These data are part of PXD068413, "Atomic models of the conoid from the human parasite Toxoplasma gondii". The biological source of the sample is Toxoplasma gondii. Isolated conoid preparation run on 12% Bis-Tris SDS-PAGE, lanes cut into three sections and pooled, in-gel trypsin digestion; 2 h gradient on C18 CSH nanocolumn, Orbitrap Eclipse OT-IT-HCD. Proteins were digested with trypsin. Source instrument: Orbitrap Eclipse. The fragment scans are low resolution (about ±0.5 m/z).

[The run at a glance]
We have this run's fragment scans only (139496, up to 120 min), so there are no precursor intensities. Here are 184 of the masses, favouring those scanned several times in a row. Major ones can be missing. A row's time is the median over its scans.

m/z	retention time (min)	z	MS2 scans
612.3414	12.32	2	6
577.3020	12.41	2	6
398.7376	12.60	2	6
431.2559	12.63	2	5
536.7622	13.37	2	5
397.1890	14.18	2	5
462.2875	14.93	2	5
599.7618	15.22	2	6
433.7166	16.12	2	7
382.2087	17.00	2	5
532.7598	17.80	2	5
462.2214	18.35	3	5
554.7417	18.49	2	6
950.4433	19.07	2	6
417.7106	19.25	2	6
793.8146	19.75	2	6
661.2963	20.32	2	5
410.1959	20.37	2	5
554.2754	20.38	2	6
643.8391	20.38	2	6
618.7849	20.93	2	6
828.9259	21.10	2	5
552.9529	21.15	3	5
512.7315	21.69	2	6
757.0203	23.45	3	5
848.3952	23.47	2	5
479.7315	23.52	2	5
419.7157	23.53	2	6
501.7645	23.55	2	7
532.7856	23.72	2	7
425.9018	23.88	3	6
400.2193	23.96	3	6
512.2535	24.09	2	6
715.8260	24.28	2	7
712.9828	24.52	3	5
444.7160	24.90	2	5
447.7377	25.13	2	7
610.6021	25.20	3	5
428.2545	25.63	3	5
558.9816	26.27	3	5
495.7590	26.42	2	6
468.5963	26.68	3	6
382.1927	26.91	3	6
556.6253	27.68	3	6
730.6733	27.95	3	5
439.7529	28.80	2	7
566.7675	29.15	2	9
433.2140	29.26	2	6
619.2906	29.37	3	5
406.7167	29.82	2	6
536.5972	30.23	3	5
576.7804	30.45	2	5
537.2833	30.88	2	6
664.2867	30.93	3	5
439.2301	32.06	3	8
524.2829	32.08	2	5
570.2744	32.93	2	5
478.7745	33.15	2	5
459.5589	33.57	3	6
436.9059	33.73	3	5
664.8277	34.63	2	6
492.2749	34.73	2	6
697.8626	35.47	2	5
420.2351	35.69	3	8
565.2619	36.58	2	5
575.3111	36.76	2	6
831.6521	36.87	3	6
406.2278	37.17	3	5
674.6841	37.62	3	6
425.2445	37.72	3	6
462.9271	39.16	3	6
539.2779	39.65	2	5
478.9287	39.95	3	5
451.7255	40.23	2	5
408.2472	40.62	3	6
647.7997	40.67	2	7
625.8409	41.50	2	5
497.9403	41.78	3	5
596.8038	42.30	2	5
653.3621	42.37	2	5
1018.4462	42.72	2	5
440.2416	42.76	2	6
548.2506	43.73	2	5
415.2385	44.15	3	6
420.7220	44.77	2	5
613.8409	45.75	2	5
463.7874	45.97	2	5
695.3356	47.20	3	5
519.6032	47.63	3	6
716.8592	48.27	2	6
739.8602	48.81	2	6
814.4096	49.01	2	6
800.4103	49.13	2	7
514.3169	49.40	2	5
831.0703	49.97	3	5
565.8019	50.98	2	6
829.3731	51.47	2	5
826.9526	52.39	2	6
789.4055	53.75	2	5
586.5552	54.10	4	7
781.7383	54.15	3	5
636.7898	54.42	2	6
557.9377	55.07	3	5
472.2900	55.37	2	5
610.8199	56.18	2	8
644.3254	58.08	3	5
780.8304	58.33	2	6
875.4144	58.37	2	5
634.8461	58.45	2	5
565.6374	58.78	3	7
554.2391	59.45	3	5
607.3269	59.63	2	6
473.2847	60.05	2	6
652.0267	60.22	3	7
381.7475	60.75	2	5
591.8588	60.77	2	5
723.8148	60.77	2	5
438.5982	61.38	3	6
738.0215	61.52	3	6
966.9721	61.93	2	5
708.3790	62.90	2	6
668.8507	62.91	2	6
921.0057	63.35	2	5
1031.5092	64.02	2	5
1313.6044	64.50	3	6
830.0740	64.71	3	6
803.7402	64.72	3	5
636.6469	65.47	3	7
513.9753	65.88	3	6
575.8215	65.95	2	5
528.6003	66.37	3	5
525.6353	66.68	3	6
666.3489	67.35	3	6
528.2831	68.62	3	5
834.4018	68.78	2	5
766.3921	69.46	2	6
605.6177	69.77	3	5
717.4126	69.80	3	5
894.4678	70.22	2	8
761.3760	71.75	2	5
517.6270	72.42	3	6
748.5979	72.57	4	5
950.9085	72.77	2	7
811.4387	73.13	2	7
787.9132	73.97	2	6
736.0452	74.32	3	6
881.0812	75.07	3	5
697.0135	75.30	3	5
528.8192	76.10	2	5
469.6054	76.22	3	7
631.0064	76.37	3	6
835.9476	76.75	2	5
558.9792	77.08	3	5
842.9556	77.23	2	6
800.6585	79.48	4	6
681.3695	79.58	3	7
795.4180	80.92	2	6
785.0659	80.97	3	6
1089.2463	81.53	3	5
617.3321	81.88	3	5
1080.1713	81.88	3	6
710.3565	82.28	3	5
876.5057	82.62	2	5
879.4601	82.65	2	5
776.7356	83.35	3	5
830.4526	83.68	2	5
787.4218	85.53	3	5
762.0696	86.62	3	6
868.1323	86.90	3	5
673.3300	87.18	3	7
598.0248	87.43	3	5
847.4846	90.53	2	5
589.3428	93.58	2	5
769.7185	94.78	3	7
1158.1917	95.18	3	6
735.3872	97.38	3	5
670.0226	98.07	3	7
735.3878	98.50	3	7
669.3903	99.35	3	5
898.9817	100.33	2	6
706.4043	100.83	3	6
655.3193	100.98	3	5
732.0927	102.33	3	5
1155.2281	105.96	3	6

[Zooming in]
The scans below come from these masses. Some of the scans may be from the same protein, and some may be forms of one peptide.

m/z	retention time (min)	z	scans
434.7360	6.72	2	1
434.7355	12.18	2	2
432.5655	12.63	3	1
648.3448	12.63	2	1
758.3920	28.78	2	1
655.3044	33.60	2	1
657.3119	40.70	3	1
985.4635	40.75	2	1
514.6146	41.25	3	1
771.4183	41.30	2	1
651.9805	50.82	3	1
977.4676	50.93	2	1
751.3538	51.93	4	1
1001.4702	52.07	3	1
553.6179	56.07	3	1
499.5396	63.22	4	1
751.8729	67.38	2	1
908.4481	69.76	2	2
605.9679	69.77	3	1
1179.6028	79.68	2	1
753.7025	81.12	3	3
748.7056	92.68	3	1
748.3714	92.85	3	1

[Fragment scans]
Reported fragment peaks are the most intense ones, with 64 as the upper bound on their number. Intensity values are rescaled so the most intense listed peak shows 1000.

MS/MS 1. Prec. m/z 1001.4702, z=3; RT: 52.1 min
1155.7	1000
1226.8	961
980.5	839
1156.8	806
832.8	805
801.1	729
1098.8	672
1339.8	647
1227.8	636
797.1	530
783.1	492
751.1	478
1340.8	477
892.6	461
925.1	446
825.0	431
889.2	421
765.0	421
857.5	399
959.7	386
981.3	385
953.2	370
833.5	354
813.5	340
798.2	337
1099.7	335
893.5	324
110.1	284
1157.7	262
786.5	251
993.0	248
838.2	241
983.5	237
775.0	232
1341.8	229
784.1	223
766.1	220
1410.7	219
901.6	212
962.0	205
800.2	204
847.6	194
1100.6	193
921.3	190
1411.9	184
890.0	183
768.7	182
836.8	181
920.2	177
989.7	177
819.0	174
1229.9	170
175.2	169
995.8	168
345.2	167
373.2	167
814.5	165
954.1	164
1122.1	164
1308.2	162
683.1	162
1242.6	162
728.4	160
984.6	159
Top hit: LMQM[Oxidation]IEDRDC[Carbamidomethyl]M[Oxidation]HALAGPTSPTQLAQR (confidence 80%); or LM[Oxidation]QM[Oxidation]IEDRDC[Carbamidomethyl]MHALAGPTSPTQLAQR (confidence 5%)
Fragment assignments for the first candidate: {"110.1": "immonium H", "175.2": "y(1)", "345.2": "a(3)", "373.2": "b(3)", "728.4": "b(11)²⁺", "797.1": "b(12)²⁺ or b(21)³⁺", "813.5": "y(7)", "814.5": "y(7) iso1", "832.8": "b(13)²⁺", "889.2": "b(14)²⁺", "920.2": "y(24)³⁺", "953.2": "b(16)²⁺", "983.5": "y(9)-H2O", "995.8": "p-H2O³⁺", "1098.8": "y(10)", "1099.7": "y(10) iso1", "1155.7": "y(11)", "1156.8": "y(11) iso1", "1226.8": "y(12)", "1227.8": "y(12) iso1", "1339.8": "y(13)", "1340.8": "y(13) iso1", "1410.7": "y(14)"}

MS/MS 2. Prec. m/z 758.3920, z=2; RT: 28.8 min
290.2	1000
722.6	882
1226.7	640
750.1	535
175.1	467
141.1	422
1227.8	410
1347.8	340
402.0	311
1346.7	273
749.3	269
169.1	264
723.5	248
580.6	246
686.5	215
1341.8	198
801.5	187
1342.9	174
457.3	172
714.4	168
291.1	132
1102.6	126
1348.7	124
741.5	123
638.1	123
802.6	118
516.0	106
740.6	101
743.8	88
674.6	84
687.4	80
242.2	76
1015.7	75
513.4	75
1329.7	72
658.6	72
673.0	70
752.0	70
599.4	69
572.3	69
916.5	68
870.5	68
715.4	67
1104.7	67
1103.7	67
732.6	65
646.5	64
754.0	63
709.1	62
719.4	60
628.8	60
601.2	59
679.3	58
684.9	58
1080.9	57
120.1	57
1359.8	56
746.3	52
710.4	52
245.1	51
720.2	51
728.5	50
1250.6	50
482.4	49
Top hit: LQDEIDRLKDDR (confidence 99%)
Fragment assignments: {"175.1": "y(1)", "242.2": "b(2)", "290.2": "y(2)", "402.0": "y(6)²⁺", "516.0": "y(8)²⁺", "580.6": "y(9)²⁺", "599.4": "b(5)", "628.8": "y(10)-H2O²⁺", "638.1": "y(10)²⁺", "646.5": "y(5)", "686.5": "a(6)", "714.4": "b(6)", "715.4": "b(6) iso1", "749.3": "p-H2O²⁺", "870.5": "b(7)", "1226.7": "b(10)", "1227.8": "b(10) iso1", "1341.8": "b(11)", "1342.9": "b(11) iso1"}

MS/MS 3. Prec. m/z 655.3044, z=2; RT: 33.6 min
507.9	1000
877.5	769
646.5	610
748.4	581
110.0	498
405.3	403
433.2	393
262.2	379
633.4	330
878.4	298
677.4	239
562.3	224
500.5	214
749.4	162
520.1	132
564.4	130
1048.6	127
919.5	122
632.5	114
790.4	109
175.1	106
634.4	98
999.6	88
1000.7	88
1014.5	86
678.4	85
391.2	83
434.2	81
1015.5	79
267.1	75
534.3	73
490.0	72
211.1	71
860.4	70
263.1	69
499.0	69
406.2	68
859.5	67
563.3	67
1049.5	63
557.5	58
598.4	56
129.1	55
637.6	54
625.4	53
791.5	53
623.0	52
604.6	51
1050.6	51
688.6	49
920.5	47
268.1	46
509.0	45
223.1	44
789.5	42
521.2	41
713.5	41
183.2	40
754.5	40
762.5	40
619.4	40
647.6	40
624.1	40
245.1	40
Top hit: [Gln->pyro-Glu]-QALHEDLEESR (confidence 99%)
Fragment assignments: {"110.0": "immonium H", "175.1": "y(1)", "183.2": "b(2)", "245.1": "y(2)-NH3", "262.2": "y(2)", "391.2": "y(3)", "405.3": "a(4)", "433.2": "b(4)", "434.2": "b(4) iso1", "507.9": "y(8)²⁺", "520.1": "y(4)", "521.2": "y(4) iso1", "562.3": "b(5)", "563.3": "b(5) iso1", "564.4": "y(9)²⁺", "633.4": "y(5)", "634.4": "y(5) iso1", "646.5": "p-H2O²⁺", "677.4": "b(6)", "678.4": "b(6) iso1", "748.4": "y(6)", "749.4": "y(6) iso1", "762.5": "a(7)", "790.4": "b(7)", "791.5": "b(7) iso1", "859.5": "y(7)-H2O", "860.4": "y(7)-NH3", "877.5": "y(7)", "878.4": "y(7) iso1", "919.5": "b(8)", "920.5": "b(8) iso1", "1014.5": "y(8)", "1048.6": "b(9)", "1049.5": "b(9) iso1"}

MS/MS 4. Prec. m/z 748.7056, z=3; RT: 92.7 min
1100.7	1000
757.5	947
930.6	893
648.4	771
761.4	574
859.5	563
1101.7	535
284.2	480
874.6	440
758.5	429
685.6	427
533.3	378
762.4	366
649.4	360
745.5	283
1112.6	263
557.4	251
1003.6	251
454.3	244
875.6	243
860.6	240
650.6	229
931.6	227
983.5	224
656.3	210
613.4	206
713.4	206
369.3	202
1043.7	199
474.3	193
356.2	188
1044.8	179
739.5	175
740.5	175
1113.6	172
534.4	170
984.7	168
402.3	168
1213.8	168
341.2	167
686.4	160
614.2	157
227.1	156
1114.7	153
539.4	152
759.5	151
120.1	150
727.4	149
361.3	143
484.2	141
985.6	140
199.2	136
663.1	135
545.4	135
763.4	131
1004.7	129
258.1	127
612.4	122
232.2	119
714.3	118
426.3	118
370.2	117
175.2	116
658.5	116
Top hit: DGLRDVTPEEQELLDMINR selected as M+1 (confidence 99%)
Fragment assignments: {"175.2": "y(1)", "402.3": "y(3)", "533.3": "y(4)", "534.4": "y(4) iso1", "539.4": "b(5)-H2O", "648.4": "y(5)", "649.4": "y(5) iso1", "656.3": "b(6)", "685.6": "b(12)²⁺", "757.5": "b(7)", "758.5": "b(7) iso1", "761.4": "y(6)", "762.4": "y(6) iso1", "874.6": "y(7)", "875.6": "y(7) iso1", "983.5": "b(9)", "984.7": "b(9) iso1", "1003.6": "y(8)", "1004.7": "y(8) iso1", "1112.6": "b(10)", "1113.6": "b(10) iso1"}

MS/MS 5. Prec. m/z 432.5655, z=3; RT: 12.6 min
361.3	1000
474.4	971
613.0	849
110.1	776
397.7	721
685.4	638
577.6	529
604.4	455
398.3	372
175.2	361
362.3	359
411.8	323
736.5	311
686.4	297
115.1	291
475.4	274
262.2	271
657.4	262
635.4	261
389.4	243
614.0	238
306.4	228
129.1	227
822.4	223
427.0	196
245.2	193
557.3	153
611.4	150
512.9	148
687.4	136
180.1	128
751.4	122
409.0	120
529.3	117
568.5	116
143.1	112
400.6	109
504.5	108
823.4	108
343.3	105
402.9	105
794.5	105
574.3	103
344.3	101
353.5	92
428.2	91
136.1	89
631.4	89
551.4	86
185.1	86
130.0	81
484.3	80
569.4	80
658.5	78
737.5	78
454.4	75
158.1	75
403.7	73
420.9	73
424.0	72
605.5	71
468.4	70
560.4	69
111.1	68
Top hit: AAEREQHLVSR (confidence 99%)
Fragment assignments: {"110.1": "immonium H", "115.1": "a(2)", "143.1": "b(2)", "158.1": "y(1)-NH3", "175.2": "y(1)", "245.2": "y(2)-NH3", "262.2": "y(2)", "306.4": "y(5)²⁺", "343.3": "b(6)²⁺ or y(3)-H2O", "361.3": "y(3)", "411.8": "b(7)²⁺", "428.2": "b(4)", "468.4": "b(8)²⁺", "474.4": "y(4)", "475.4": "y(4) iso1", "512.9": "y(8)²⁺", "557.3": "b(5)", "577.6": "y(9)²⁺", "611.4": "y(5)", "613.0": "y(10)²⁺", "685.4": "b(6)", "686.4": "b(6) iso1", "822.4": "b(7)", "823.4": "b(7) iso1"}

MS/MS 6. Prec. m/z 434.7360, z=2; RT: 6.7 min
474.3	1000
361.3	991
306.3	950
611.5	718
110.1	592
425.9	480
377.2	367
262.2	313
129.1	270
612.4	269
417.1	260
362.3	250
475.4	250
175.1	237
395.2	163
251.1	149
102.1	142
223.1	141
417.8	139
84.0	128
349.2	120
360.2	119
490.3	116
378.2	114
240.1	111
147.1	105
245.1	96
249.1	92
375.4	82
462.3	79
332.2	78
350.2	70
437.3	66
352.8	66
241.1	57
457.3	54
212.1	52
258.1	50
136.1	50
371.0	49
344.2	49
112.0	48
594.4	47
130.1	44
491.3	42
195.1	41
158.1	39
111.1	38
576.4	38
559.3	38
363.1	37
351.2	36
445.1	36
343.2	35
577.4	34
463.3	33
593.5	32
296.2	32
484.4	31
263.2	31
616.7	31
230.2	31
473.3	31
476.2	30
Relative to scan 5, the neutral mass is about 427.22 Da lighter. Recurring here: that scan's y(1), y(2), y(3), y(4), y(5) and y(5)²⁺. Moved by the same mass: that scan's b(6) to 258.1 (b(2) here), b(7) to 395.2 (b(3) here).
Top hit: EQHLVSR (confidence 99%)
Fragment assignments: {"102.1": "a(1)", "110.1": "immonium H", "175.1": "y(1)", "230.2": "a(2)", "240.1": "b(2)-H2O", "245.1": "y(2)-NH3", "258.1": "b(2)", "262.2": "y(2)", "306.3": "y(5)²⁺", "361.3": "y(3)", "362.3": "y(3) iso1", "377.2": "b(3)-H2O", "395.2": "b(3)", "425.9": "p-H2O²⁺", "474.3": "y(4)", "475.4": "y(4) iso1", "490.3": "b(4)-H2O", "593.5": "y(5)-H2O", "594.4": "y(5)-NH3", "611.5": "y(5)", "612.4": "y(5) iso1"}

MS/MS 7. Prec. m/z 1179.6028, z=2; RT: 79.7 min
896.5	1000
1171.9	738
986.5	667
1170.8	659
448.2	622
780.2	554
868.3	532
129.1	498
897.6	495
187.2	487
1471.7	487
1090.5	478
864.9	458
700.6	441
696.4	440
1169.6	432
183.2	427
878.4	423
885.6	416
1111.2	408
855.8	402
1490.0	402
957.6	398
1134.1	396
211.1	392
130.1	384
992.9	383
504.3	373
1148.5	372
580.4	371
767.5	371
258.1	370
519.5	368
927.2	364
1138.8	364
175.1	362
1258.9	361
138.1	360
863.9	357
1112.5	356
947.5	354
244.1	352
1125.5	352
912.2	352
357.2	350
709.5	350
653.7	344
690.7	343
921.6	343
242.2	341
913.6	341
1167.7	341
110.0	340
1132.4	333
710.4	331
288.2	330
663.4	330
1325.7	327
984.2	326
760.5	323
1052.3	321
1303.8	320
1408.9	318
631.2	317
Top hit: QEVFPVREDFSTYQLASTIK (confidence 99%)
Fragment assignments: {"129.1": "y(1)-H2O", "242.2": "y(2)-H2O", "258.1": "b(2)", "357.2": "b(3)", "448.2": "y(4)", "504.3": "b(4)", "519.5": "y(5)", "760.5": "y(7)", "1170.8": "p-H2O²⁺"}

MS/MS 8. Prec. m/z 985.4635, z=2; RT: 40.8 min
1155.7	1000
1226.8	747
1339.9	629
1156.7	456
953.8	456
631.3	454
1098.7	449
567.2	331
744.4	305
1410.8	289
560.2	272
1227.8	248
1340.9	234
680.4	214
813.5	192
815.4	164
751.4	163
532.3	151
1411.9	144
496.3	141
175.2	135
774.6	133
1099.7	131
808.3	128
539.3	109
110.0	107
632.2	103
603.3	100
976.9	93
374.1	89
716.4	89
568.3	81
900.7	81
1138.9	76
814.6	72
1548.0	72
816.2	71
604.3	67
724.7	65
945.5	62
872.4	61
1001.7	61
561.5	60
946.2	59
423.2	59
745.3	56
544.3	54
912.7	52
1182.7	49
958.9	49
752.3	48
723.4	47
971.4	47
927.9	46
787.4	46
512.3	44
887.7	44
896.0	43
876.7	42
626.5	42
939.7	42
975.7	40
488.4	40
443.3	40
Top hit: DC[Carbamidomethyl]M[Oxidation]HALAGPTSPTQLAQR (confidence 99%)
Fragment assignments: {"110.0": "immonium H", "175.2": "y(1)", "374.1": "y(3)", "423.2": "b(3)", "532.3": "a(4)", "560.2": "b(4)", "603.3": "a(5)", "631.3": "b(5)", "632.2": "b(5) iso1", "716.4": "a(6) or y(6)", "744.4": "b(6)", "745.3": "b(6) iso1", "774.6": "y(15)²⁺", "787.4": "a(7)", "813.5": "y(7)", "814.6": "y(7) iso1", "815.4": "b(7)", "816.2": "b(7) iso1", "872.4": "b(8)", "900.7": "y(8)", "976.9": "p-H2O²⁺", "1001.7": "y(9)", "1098.7": "y(10)", "1099.7": "y(10) iso1", "1155.7": "y(11)", "1156.7": "y(11) iso1", "1226.8": "y(12)", "1227.8": "y(12) iso1", "1339.9": "y(13)", "1340.9": "y(13) iso1", "1410.8": "y(14)", "1411.9": "y(14) iso1", "1548.0": "y(15)"}

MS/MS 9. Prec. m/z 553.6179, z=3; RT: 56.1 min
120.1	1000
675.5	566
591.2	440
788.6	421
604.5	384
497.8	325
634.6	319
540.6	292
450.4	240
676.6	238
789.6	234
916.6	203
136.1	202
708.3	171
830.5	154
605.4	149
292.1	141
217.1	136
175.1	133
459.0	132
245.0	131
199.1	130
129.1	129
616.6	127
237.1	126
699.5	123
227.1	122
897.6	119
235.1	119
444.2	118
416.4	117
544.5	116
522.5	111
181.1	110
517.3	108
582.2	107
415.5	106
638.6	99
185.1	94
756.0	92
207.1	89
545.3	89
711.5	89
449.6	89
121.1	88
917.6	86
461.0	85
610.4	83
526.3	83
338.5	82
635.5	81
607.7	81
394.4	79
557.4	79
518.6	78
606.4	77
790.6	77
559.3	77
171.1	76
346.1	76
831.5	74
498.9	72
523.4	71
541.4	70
Top hit: EDFSTYQLASTIKR (confidence 99%)
Fragment assignments: {"120.1": "immonium F", "136.1": "immonium Y", "175.1": "y(1)", "217.1": "a(2)", "227.1": "b(2)-H2O", "338.5": "y(6)²⁺", "394.4": "y(10)³⁺", "416.4": "y(3)", "459.0": "y(8)²⁺", "517.3": "y(4)", "540.6": "y(9)²⁺", "591.2": "y(10)²⁺", "604.5": "y(5)", "605.4": "y(5) iso1", "634.6": "y(11)²⁺", "675.5": "y(6)", "676.6": "y(6) iso1", "708.3": "y(12)²⁺", "788.6": "y(7)", "789.6": "y(7) iso1", "916.6": "y(8)", "917.6": "y(8) iso1"}

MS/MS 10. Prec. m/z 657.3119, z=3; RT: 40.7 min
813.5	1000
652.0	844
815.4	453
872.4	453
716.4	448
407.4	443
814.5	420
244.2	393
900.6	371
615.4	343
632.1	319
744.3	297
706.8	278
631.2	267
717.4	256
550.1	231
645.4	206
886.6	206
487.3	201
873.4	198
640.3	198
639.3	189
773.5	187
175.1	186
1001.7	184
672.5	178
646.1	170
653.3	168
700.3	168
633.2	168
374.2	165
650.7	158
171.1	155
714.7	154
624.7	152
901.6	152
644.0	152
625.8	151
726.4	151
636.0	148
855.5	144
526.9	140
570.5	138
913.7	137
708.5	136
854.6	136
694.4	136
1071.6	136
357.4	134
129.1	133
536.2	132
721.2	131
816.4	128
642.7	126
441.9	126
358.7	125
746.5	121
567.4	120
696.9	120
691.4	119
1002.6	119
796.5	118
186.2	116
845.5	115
Same neutral mass as scan 8, at another charge and at about the same time. The peaks in common include that scan's b(6), b(7), b(8), y(1), y(3), y(7), y(8) and y(9).
Top hit: DC[Carbamidomethyl]M[Oxidation]HALAGPTSPTQLAQR (confidence 99%)
Fragment assignments: {"175.1": "y(1)", "244.2": "y(4)²⁺", "374.2": "y(3)", "407.4": "y(7)²⁺", "487.3": "y(4)", "526.9": "b(10)-H2O²⁺", "550.1": "y(10)²⁺", "615.4": "y(5)", "631.2": "b(5)", "716.4": "y(6)", "717.4": "y(6) iso1", "744.3": "b(6)", "813.5": "y(7)", "814.5": "y(7) iso1", "815.4": "b(7)", "816.4": "b(7) iso1", "872.4": "b(8)", "873.4": "b(8) iso1", "900.6": "y(8)", "901.6": "y(8) iso1", "1001.7": "y(9)", "1002.6": "y(9) iso1"}

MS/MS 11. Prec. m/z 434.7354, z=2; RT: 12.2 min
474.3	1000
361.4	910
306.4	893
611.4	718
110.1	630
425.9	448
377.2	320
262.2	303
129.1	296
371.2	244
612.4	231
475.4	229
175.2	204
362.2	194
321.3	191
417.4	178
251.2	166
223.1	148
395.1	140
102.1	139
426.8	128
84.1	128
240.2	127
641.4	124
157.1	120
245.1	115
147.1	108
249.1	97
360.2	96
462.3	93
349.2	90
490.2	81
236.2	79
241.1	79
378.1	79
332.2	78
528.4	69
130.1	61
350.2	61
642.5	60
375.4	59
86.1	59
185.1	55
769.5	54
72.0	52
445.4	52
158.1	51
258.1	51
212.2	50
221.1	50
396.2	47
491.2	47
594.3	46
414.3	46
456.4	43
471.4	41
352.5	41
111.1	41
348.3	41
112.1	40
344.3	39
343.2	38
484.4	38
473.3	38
Same precursor as scan 6, but 6 min later. Shared peaks include that scan's b(2), b(3), y(1), y(2), y(3), y(4), y(5) and y(5)²⁺.
Top hit: EQHLVSR (confidence 99%)
Fragment assignments: {"72.0": "immonium V", "86.1": "immonium L/I", "102.1": "a(1)", "110.1": "immonium H", "157.1": "y(1)-H2O", "175.2": "y(1)", "240.2": "b(2)-H2O", "245.1": "y(2)-NH3", "258.1": "b(2)", "262.2": "y(2)", "306.4": "y(5)²⁺", "343.2": "y(3)-H2O", "344.3": "y(3)-NH3", "361.4": "y(3)", "362.2": "y(3) iso1", "377.2": "b(3)-H2O", "395.1": "b(3)", "396.2": "b(3) iso1", "425.9": "p-H2O²⁺", "456.4": "y(4)-H2O", "474.3": "y(4)", "475.4": "y(4) iso1", "490.2": "b(4)-H2O", "594.3": "y(5)-NH3", "611.4": "y(5)", "612.4": "y(5) iso1"}

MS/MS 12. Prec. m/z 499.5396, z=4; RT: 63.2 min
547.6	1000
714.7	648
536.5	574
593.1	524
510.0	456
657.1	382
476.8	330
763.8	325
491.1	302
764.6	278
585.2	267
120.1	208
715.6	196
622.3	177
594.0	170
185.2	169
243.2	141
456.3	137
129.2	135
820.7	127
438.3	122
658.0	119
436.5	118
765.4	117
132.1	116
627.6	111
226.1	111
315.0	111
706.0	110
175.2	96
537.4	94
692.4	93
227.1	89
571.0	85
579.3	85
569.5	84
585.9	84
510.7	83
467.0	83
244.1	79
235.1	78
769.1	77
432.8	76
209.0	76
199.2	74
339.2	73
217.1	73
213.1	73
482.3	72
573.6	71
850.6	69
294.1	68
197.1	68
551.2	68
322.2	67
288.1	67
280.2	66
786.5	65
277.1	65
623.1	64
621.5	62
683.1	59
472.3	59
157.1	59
Top hit: NQILVDKLAEQDRLLAR (confidence 99%)
Fragment assignments: {"157.1": "y(1)-H2O", "175.2": "y(1)", "226.1": "b(2)-NH3", "243.2": "b(2)", "315.0": "y(5)²⁺", "339.2": "b(3)-NH3", "436.5": "y(7)²⁺", "472.3": "y(4)", "476.8": "y(12)³⁺", "510.0": "y(13)³⁺", "536.5": "y(9)²⁺", "547.6": "y(14)³⁺", "551.2": "b(5)-NH3", "585.2": "y(15)³⁺", "593.1": "y(10)²⁺", "657.1": "y(11)²⁺", "714.7": "y(12)²⁺", "763.8": "y(13)²⁺", "820.7": "y(14)²⁺"}

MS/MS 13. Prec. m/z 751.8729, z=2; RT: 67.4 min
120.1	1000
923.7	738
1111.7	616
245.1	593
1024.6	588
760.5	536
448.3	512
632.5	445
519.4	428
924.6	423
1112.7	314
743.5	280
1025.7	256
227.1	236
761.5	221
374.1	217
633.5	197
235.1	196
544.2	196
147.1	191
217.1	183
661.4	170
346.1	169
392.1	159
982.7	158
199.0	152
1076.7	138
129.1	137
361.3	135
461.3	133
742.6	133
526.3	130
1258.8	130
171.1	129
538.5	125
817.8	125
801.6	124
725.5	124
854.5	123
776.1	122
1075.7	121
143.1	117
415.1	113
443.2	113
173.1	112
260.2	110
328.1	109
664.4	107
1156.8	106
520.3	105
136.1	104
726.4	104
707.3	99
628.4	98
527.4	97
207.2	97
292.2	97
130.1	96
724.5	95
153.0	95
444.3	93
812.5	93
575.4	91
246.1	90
Relative to scan 9, the neutral mass is about 156.10 Da lighter. Shifted by that mass: that scan's y(3) to 260.2 (y(2) here), y(4) to 361.3 (y(3) here), y(5) to 448.3 (y(4) here), y(6) to 519.4 (y(5) here), y(7) to 632.5 (y(6) here).
Top hit: EDFSTYQLASTIK (confidence 99%)
Fragment assignments: {"120.1": "immonium F", "129.1": "y(1)-H2O", "136.1": "immonium Y", "147.1": "y(1)", "217.1": "a(2)", "227.1": "b(2)-H2O", "245.1": "b(2)", "260.2": "y(2)", "361.3": "y(3)", "374.1": "b(3)-H2O", "392.1": "b(3)", "448.3": "y(4)", "461.3": "b(4)-H2O", "519.4": "y(5)", "520.3": "y(5) iso1", "632.5": "y(6)", "633.5": "y(6) iso1", "760.5": "y(7)", "761.5": "y(7) iso1", "923.7": "y(8)", "924.6": "y(8) iso1", "1024.6": "y(9)", "1025.7": "y(9) iso1", "1111.7": "y(10)", "1112.7": "y(10) iso1", "1258.8": "y(11)"}

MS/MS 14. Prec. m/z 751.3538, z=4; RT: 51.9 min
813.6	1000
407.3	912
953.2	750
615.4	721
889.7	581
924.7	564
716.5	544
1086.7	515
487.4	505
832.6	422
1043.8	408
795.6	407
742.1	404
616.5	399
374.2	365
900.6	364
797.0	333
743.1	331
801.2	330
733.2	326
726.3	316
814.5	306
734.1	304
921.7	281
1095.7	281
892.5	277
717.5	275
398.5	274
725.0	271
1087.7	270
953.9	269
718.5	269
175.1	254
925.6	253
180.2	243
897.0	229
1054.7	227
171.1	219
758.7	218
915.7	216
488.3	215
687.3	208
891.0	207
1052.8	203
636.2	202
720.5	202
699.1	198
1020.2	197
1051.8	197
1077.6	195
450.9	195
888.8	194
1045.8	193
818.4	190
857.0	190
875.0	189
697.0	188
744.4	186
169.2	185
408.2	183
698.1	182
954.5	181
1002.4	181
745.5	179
Top hit: LMQM[Oxidation]IEDRDC[Carbamidomethyl]M[Oxidation]HALAGPTSPTQLAQR (confidence 45%); or LM[Oxidation]QMIEDRDC[Carbamidomethyl]M[Oxidation]HALAGPTSPTQLAQR (confidence 25%); or LM[Oxidation]QM[Oxidation]IEDRDC[Carbamidomethyl]MHALAGPTSPTQLAQR (confidence 20%)
Fragment assignments for the first candidate: {"175.1": "y(1)", "374.2": "y(3)", "407.3": "y(7)²⁺", "450.9": "y(8)²⁺", "487.4": "y(4)", "488.3": "y(4) iso1", "615.4": "y(5)", "697.0": "y(14)-H2O²⁺", "716.5": "y(6)", "717.5": "y(6) iso1", "744.4": "b(6)-H2O", "797.0": "b(12)²⁺ or b(21)³⁺", "813.6": "y(7)", "814.5": "y(7) iso1", "832.6": "b(13)²⁺", "888.8": "b(14)²⁺", "900.6": "y(8)", "915.7": "b(15)-H2O²⁺", "924.7": "b(15)²⁺", "953.2": "b(16)²⁺", "1054.7": "y(19)-H2O²⁺", "1095.7": "b(19)²⁺"}

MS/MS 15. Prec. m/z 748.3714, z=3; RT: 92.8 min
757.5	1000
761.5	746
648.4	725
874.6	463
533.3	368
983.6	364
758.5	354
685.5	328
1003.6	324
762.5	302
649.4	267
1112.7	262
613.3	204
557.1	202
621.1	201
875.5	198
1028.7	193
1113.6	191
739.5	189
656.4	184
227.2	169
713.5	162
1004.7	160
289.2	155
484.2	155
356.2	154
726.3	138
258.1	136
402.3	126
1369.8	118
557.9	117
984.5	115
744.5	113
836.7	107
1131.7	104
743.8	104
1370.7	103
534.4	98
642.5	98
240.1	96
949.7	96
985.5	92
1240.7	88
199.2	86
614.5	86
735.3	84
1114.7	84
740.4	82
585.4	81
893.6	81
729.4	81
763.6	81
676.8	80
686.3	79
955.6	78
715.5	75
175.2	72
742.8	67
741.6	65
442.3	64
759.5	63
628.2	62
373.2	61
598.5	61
Top hit: DGLRDVTPEEQELLDMINR (confidence 99%)
Fragment assignments: {"175.2": "y(1)", "258.1": "a(3)", "289.2": "y(2)", "402.3": "y(3)", "442.3": "b(4)", "533.3": "y(4)", "534.4": "y(4) iso1", "557.1": "b(10)²⁺", "621.1": "b(11)²⁺", "648.4": "y(5)", "649.4": "y(5) iso1", "656.4": "b(6)", "685.5": "b(12)²⁺", "729.4": "a(7)", "739.5": "b(7)-H2O", "742.8": "p-H2O³⁺", "743.8": "y(12)²⁺", "757.5": "b(7)", "758.5": "b(7) iso1", "761.5": "y(6)", "762.5": "y(6) iso1", "874.6": "y(7)", "875.5": "y(7) iso1", "983.6": "b(9)", "984.5": "b(9) iso1", "1003.6": "y(8)", "1004.7": "y(8) iso1", "1112.7": "b(10)", "1113.6": "b(10) iso1", "1131.7": "y(9)", "1240.7": "b(11)", "1369.8": "b(12)", "1370.7": "b(12) iso1"}

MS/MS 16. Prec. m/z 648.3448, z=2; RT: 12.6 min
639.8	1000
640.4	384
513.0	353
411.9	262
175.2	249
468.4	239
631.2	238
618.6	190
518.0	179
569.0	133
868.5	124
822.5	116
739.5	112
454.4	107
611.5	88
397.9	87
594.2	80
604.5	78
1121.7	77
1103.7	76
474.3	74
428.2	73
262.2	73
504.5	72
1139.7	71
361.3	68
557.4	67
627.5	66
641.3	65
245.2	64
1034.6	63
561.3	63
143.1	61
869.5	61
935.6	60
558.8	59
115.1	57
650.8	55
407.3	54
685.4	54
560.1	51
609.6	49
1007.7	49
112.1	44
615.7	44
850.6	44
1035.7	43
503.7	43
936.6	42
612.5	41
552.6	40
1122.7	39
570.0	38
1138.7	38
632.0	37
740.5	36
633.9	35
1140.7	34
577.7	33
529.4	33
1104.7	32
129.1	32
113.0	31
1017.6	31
Same neutral mass as scan 5, at another charge and at about the same time. Shared peaks include that scan's b(7)²⁺, b(8)²⁺, y(1), y(2), y(3), y(4), y(5) and y(8)²⁺.
Top hit: AAEREQHLVSR (confidence 99%)
Fragment assignments: {"115.1": "a(2)", "143.1": "b(2)", "175.2": "y(1)", "245.2": "y(2)-NH3", "262.2": "y(2)", "361.3": "y(3)", "411.9": "b(7)²⁺", "428.2": "b(4)", "468.4": "b(8)²⁺", "474.3": "y(4)", "513.0": "y(8)²⁺", "518.0": "b(9)²⁺", "557.4": "b(5)", "611.5": "y(5)", "612.5": "y(5) iso1", "639.8": "p-H2O²⁺", "685.4": "b(6)", "739.5": "y(6)", "740.5": "y(6) iso1", "822.5": "b(7)", "850.6": "y(7)-H2O", "868.5": "y(7)", "869.5": "y(7) iso1", "935.6": "b(8)", "936.6": "b(8) iso1", "1007.7": "y(8)-NH3", "1017.6": "b(9)-NH3", "1034.6": "b(9)", "1035.7": "b(9) iso1", "1103.7": "b(10)-H2O", "1121.7": "b(10)", "1122.7": "b(10) iso1"}

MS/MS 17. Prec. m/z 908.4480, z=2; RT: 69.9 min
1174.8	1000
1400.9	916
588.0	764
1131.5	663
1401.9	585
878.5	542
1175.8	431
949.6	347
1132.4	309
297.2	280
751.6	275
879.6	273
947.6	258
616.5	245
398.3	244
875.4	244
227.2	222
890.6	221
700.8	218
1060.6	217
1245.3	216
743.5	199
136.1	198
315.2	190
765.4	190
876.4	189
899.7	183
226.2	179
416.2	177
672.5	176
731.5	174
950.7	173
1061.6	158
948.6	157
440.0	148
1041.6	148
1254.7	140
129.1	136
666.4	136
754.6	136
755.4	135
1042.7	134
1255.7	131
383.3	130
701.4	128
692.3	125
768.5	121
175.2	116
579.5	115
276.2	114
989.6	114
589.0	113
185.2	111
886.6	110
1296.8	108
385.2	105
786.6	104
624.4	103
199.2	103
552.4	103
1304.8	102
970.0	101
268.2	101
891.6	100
Top hit: EGQTPEPQAFDNLITR (confidence 99%)
Fragment assignments: {"175.2": "y(1)", "276.2": "y(2)", "297.2": "b(3)-H2O", "315.2": "b(3)", "398.3": "b(4)-H2O", "416.2": "b(4)", "588.0": "y(10)²⁺", "616.5": "y(5)", "624.4": "b(6)-H2O", "731.5": "y(6)", "751.6": "y(13)²⁺", "878.5": "y(7)", "879.6": "y(7) iso1", "899.7": "p-H2O²⁺", "949.6": "y(8)", "950.7": "y(8) iso1", "1060.6": "y(9)-NH3", "1061.6": "y(9)-NH3 iso1", "1174.8": "y(10)", "1175.8": "y(10) iso1", "1400.9": "y(12)", "1401.9": "y(12) iso1"}

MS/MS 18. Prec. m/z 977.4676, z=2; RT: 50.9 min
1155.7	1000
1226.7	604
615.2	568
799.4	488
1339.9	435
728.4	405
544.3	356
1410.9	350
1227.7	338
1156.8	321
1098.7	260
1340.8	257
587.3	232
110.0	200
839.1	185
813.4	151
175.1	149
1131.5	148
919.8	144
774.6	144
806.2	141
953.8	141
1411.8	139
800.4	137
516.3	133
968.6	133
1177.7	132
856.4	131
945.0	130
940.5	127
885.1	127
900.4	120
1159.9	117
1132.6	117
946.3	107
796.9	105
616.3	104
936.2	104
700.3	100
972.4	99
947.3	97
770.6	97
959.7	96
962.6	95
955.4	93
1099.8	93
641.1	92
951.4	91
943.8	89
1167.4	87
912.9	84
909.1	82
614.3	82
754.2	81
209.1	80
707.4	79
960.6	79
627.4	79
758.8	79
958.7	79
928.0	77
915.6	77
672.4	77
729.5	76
Against scan 8, this peptide measures about 15.99 Da lighter. Recurring here: scan 8's y(1), y(7), y(10), y(11), y(12), y(13), y(14) and y(15)²⁺. Shifted by that mass: that scan's b(4) to 544.3, b(5) to 615.2, b(6) to 728.4, b(7) to 799.4, b(8) to 856.4.
Top hit: DC[Carbamidomethyl]MHALAGPTSPTQLAQR (confidence 99%)
Fragment assignments: {"175.1": "y(1)", "516.3": "a(4)", "544.3": "b(4)", "587.3": "a(5)", "615.2": "b(5)", "616.3": "b(5) iso1", "728.4": "b(6)", "729.5": "b(6) iso1", "774.6": "y(15)²⁺", "799.4": "b(7)", "800.4": "b(7) iso1", "813.4": "y(7)", "856.4": "b(8)", "968.6": "p-H2O²⁺", "1098.7": "y(10)", "1099.8": "y(10) iso1", "1155.7": "y(11)", "1156.8": "y(11) iso1", "1226.7": "y(12)", "1227.7": "y(12) iso1", "1339.9": "y(13)", "1340.8": "y(13) iso1", "1410.9": "y(14)", "1411.8": "y(14) iso1"}

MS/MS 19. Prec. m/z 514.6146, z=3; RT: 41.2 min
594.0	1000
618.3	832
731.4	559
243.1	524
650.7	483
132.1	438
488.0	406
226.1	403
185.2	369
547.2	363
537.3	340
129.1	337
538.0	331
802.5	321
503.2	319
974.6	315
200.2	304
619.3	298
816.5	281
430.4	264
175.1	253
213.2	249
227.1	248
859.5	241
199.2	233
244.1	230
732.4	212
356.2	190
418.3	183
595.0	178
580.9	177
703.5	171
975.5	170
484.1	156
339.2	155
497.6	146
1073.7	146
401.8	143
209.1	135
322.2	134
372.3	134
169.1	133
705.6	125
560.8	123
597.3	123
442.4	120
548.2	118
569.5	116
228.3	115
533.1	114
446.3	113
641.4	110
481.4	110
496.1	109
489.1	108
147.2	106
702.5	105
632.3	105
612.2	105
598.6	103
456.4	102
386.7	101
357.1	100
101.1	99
Compared with scan 12, this peptide measures about 453.31 Da lighter. Shared peaks include that scan's b(2) and y(1). Moved by the same mass, divided by the ion's charge: that scan's y(11)²⁺ to 430.4 (y(7)²⁺ here), y(12)²⁺ to 488.0 (y(8)²⁺ here), y(13)²⁺ to 537.3 (y(9)²⁺ here), y(14)²⁺ to 594.0 (y(10)²⁺ here).
Top hit: NQILVDKLAEQDR (confidence 99%)
Fragment assignments: {"175.1": "y(1)", "243.1": "b(2)", "339.2": "b(3)-NH3", "356.2": "b(3)", "418.3": "y(3)", "430.4": "y(7)²⁺", "488.0": "y(8)²⁺", "537.3": "y(9)²⁺", "547.2": "y(4)", "548.2": "y(4) iso1", "594.0": "y(10)²⁺", "618.3": "y(5)", "619.3": "y(5) iso1", "650.7": "y(11)²⁺", "731.4": "y(6)", "732.4": "y(6) iso1", "859.5": "y(7)", "974.6": "y(8)", "975.5": "y(8) iso1", "1073.7": "y(9)"}

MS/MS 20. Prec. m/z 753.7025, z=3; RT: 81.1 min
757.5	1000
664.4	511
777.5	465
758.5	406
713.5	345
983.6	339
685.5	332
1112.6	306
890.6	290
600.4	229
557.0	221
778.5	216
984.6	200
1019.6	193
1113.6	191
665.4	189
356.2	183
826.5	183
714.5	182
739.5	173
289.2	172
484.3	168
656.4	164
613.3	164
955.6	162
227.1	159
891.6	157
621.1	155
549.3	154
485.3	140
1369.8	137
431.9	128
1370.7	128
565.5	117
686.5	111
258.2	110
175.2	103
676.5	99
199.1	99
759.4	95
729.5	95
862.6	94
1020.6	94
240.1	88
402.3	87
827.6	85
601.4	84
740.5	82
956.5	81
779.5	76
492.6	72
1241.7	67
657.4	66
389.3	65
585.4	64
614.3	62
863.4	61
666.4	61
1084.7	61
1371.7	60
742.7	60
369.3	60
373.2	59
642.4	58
Relative to scan 15, the neutral mass is about 15.99 Da heavier. Shared peaks include that scan's b(10), b(10)²⁺, b(11)²⁺, b(12), b(12)²⁺, y(1), y(2) and y(3). Moved by the same mass: scan 15's y(4) to 549.3, y(5) to 664.4, y(6) to 777.5, y(7) to 890.6, y(8) to 1019.6.
Top hit: DGLRDVTPEEQELLDM[Oxidation]INR (confidence 99%)
Fragment assignments: {"175.2": "y(1)", "258.2": "a(3)", "289.2": "y(2)", "389.3": "y(6)²⁺", "402.3": "y(3)", "492.6": "b(9)²⁺", "549.3": "y(4)", "557.0": "b(10)²⁺", "565.5": "y(9)-H2O²⁺", "621.1": "b(11)²⁺", "656.4": "b(6)", "657.4": "b(6) iso1", "664.4": "y(5)", "665.4": "y(5) iso1", "676.5": "b(12)-H2O²⁺", "685.5": "b(12)²⁺", "729.5": "a(7)", "739.5": "b(7)-H2O", "757.5": "b(7)", "758.5": "b(7) iso1", "777.5": "y(6)", "778.5": "y(6) iso1", "826.5": "a(8)", "890.6": "y(7)", "891.6": "y(7) iso1", "983.6": "b(9)", "984.6": "b(9) iso1", "1019.6": "y(8)", "1020.6": "y(8) iso1", "1112.6": "b(10)", "1113.6": "b(10) iso1", "1369.8": "b(12)", "1370.7": "b(12) iso1"}

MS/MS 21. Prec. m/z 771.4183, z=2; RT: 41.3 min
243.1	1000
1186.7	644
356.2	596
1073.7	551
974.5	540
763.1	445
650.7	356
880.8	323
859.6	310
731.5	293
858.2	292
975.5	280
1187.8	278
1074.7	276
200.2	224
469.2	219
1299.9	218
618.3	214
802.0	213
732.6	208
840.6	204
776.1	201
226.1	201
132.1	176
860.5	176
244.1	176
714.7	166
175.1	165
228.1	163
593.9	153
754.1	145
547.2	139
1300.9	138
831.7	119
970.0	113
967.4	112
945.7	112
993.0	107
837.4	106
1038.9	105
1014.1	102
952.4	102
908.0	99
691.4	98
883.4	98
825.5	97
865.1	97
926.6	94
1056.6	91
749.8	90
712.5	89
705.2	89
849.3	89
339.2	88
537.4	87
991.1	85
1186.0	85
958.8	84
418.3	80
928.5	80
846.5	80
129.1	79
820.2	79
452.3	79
Same neutral mass as scan 19, in a different charge state and at about the same time. Shared peaks include that scan's y(5), y(6), y(7), y(8), y(9), y(9)²⁺, y(10)²⁺ and y(11)²⁺.
Top hit: NQILVDKLAEQDR (confidence 99%)
Fragment assignments: {"175.1": "y(1)", "226.1": "b(2)-NH3", "243.1": "b(2)", "339.2": "b(3)-NH3", "356.2": "b(3)", "418.3": "y(3)", "452.3": "b(4)-NH3", "469.2": "b(4)", "537.4": "y(9)²⁺", "547.2": "y(4)", "593.9": "y(10)²⁺", "618.3": "y(5)", "650.7": "y(11)²⁺", "714.7": "y(12)²⁺", "731.5": "y(6)", "859.6": "y(7)", "860.5": "y(7) iso1", "974.5": "y(8)", "975.5": "y(8) iso1", "1056.6": "y(9)-NH3", "1073.7": "y(9)", "1074.7": "y(9) iso1", "1186.7": "y(10)", "1187.8": "y(10) iso1", "1299.9": "y(11)", "1300.9": "y(11) iso1"}

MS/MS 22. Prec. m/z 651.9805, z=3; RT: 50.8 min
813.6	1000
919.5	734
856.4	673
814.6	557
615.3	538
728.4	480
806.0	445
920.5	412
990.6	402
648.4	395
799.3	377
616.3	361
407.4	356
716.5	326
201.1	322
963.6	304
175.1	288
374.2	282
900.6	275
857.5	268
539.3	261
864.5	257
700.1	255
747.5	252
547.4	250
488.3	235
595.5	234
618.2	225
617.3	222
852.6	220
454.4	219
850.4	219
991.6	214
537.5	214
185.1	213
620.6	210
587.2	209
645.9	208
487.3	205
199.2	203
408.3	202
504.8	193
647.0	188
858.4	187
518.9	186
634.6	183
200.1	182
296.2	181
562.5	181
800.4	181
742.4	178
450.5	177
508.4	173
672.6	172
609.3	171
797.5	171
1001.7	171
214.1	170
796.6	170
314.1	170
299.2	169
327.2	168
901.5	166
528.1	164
The same neutral mass as scan 18, in a different charge state and at about the same time. Shared peaks include scan 18's b(6), b(7), b(8), y(1) and y(7).
Top hit: DC[Carbamidomethyl]MHALAGPTSPTQLAQR (confidence 99%)
Fragment assignments: {"175.1": "y(1)", "374.2": "y(3)", "407.4": "y(7)²⁺ or b(3)", "487.3": "y(4)", "528.1": "b(10)²⁺", "562.5": "b(11)-H2O²⁺", "615.3": "b(5) or y(5)", "716.5": "y(6)", "728.4": "b(6)", "799.3": "b(7)", "800.4": "b(7) iso1", "813.6": "y(7)", "814.6": "y(7) iso1", "856.4": "b(8)", "857.5": "b(8) iso1", "900.6": "y(8)", "901.5": "y(8) iso1", "1001.7": "y(9)"}

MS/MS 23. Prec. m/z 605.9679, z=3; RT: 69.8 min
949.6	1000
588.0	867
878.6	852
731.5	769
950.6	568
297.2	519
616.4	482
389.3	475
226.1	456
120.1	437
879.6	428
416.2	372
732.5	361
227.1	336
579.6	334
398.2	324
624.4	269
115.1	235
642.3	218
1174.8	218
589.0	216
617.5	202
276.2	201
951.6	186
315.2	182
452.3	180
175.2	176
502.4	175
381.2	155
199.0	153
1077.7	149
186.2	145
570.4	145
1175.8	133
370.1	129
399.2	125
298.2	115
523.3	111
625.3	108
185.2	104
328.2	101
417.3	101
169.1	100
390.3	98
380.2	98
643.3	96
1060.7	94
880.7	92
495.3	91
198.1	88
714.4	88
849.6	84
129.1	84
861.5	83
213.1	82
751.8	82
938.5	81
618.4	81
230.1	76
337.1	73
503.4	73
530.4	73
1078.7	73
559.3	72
The same neutral mass as scan 17, at another charge and at about the same time. Shared peaks include that scan's y(2), y(5), y(6), y(7), y(8), y(10), y(10)²⁺ and y(13)²⁺.
Top hit: EGQTPEPQAFDNLITR (confidence 99%)
Fragment assignments: {"120.1": "immonium F", "169.1": "b(2)-H2O", "175.2": "y(1)", "276.2": "y(2)", "297.2": "b(3)-H2O", "315.2": "b(3)", "389.3": "y(3)", "390.3": "y(3) iso1", "398.2": "b(4)-H2O", "416.2": "b(4)", "417.3": "b(4) iso1", "495.3": "b(5)-H2O", "502.4": "y(4)", "503.4": "y(4) iso1", "530.4": "y(9)-H2O²⁺", "588.0": "y(10)²⁺", "616.4": "y(5)", "617.5": "y(5) iso1", "624.4": "b(6)-H2O", "642.3": "b(6)", "643.3": "b(6) iso1", "714.4": "b(13)²⁺ or y(6)-NH3", "731.5": "y(6)", "732.5": "y(6) iso1", "751.8": "y(13)²⁺", "861.5": "y(7)-NH3", "878.6": "y(7)", "879.6": "y(7) iso1", "938.5": "b(9)", "949.6": "y(8)", "950.6": "y(8) iso1", "1077.7": "y(9)", "1078.7": "y(9) iso1", "1174.8": "y(10)", "1175.8": "y(10) iso1"}

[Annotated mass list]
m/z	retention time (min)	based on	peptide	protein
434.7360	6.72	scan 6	EQHLVSR	Uncharacterized protein (A0A7J6JZX6)
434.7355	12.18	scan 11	EQHLVSR	Uncharacterized protein (A0A7J6JZX6)
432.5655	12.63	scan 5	AAEREQHLVSR	Uncharacterized protein (A0A7J6JZX6)
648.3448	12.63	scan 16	AAEREQHLVSR	Uncharacterized protein (A0A7J6JZX6)
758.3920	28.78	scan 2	LQDEIDRLKDDR	Uncharacterized protein (A0A7J6JZX6)
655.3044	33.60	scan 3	[Gln->pyro-Glu]-QALHEDLEESR	Uncharacterized protein (A0A7J6JZX6)
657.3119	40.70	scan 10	DC[Carbamidomethyl]M[Oxidation]HALAGPTSPTQLAQR	Uncharacterized protein (A0A7J6JZX6)
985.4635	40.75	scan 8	DC[Carbamidomethyl]M[Oxidation]HALAGPTSPTQLAQR	Uncharacterized protein (A0A7J6JZX6)
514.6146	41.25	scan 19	NQILVDKLAEQDR	Uncharacterized protein (A0A7J6JZX6)
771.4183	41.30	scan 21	NQILVDKLAEQDR	Uncharacterized protein (A0A7J6JZX6)
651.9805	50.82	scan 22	DC[Carbamidomethyl]MHALAGPTSPTQLAQR	Uncharacterized protein (A0A7J6JZX6)
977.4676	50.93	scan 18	DC[Carbamidomethyl]MHALAGPTSPTQLAQR	Uncharacterized protein (A0A7J6JZX6)
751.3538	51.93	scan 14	LMQM[Oxidation]IEDRDC[Carbamidomethyl]M[Oxidation]HALAGPTSPTQLAQR (site uncertain)	Uncharacterized protein (A0A7J6JZX6)
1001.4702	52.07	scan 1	LMQM[Oxidation]IEDRDC[Carbamidomethyl]M[Oxidation]HALAGPTSPTQLAQR (site uncertain)	Uncharacterized protein (A0A7J6JZX6)
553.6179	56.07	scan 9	EDFSTYQLASTIKR	Uncharacterized protein (A0A7J6JZX6)
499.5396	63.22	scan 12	NQILVDKLAEQDRLLAR	Uncharacterized protein (A0A7J6JZX6)
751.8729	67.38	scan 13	EDFSTYQLASTIK	Uncharacterized protein (A0A7J6JZX6)
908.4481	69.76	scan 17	EGQTPEPQAFDNLITR	Uncharacterized protein (A0A7J6JZX6)
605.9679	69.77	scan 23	EGQTPEPQAFDNLITR	Uncharacterized protein (A0A7J6JZX6)
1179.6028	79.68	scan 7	QEVFPVREDFSTYQLASTIK	Uncharacterized protein (A0A7J6JZX6)
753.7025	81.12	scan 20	DGLRDVTPEEQELLDM[Oxidation]INR	Uncharacterized protein (A0A7J6JZX6)
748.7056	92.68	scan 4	DGLRDVTPEEQELLDMINR selected as M+1	Uncharacterized protein (A0A7J6JZX6)
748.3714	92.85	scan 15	DGLRDVTPEEQELLDMINR	Uncharacterized protein (A0A7J6JZX6)

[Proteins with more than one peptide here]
- Scans 1, 2, 3, 4, 5, 6, 7, 8, 9, 10, 11, 12, 13, 14, 15, 16, 17, 18, 19, 20, 21, 22 and 23: 13 peptides of Uncharacterized protein (TGRH88_046610, A0A7J6JZX6). These scans cover residues 904-936, 943-953, 958-1011, 1023-1038 and 1045-1063 of its 1082 residues.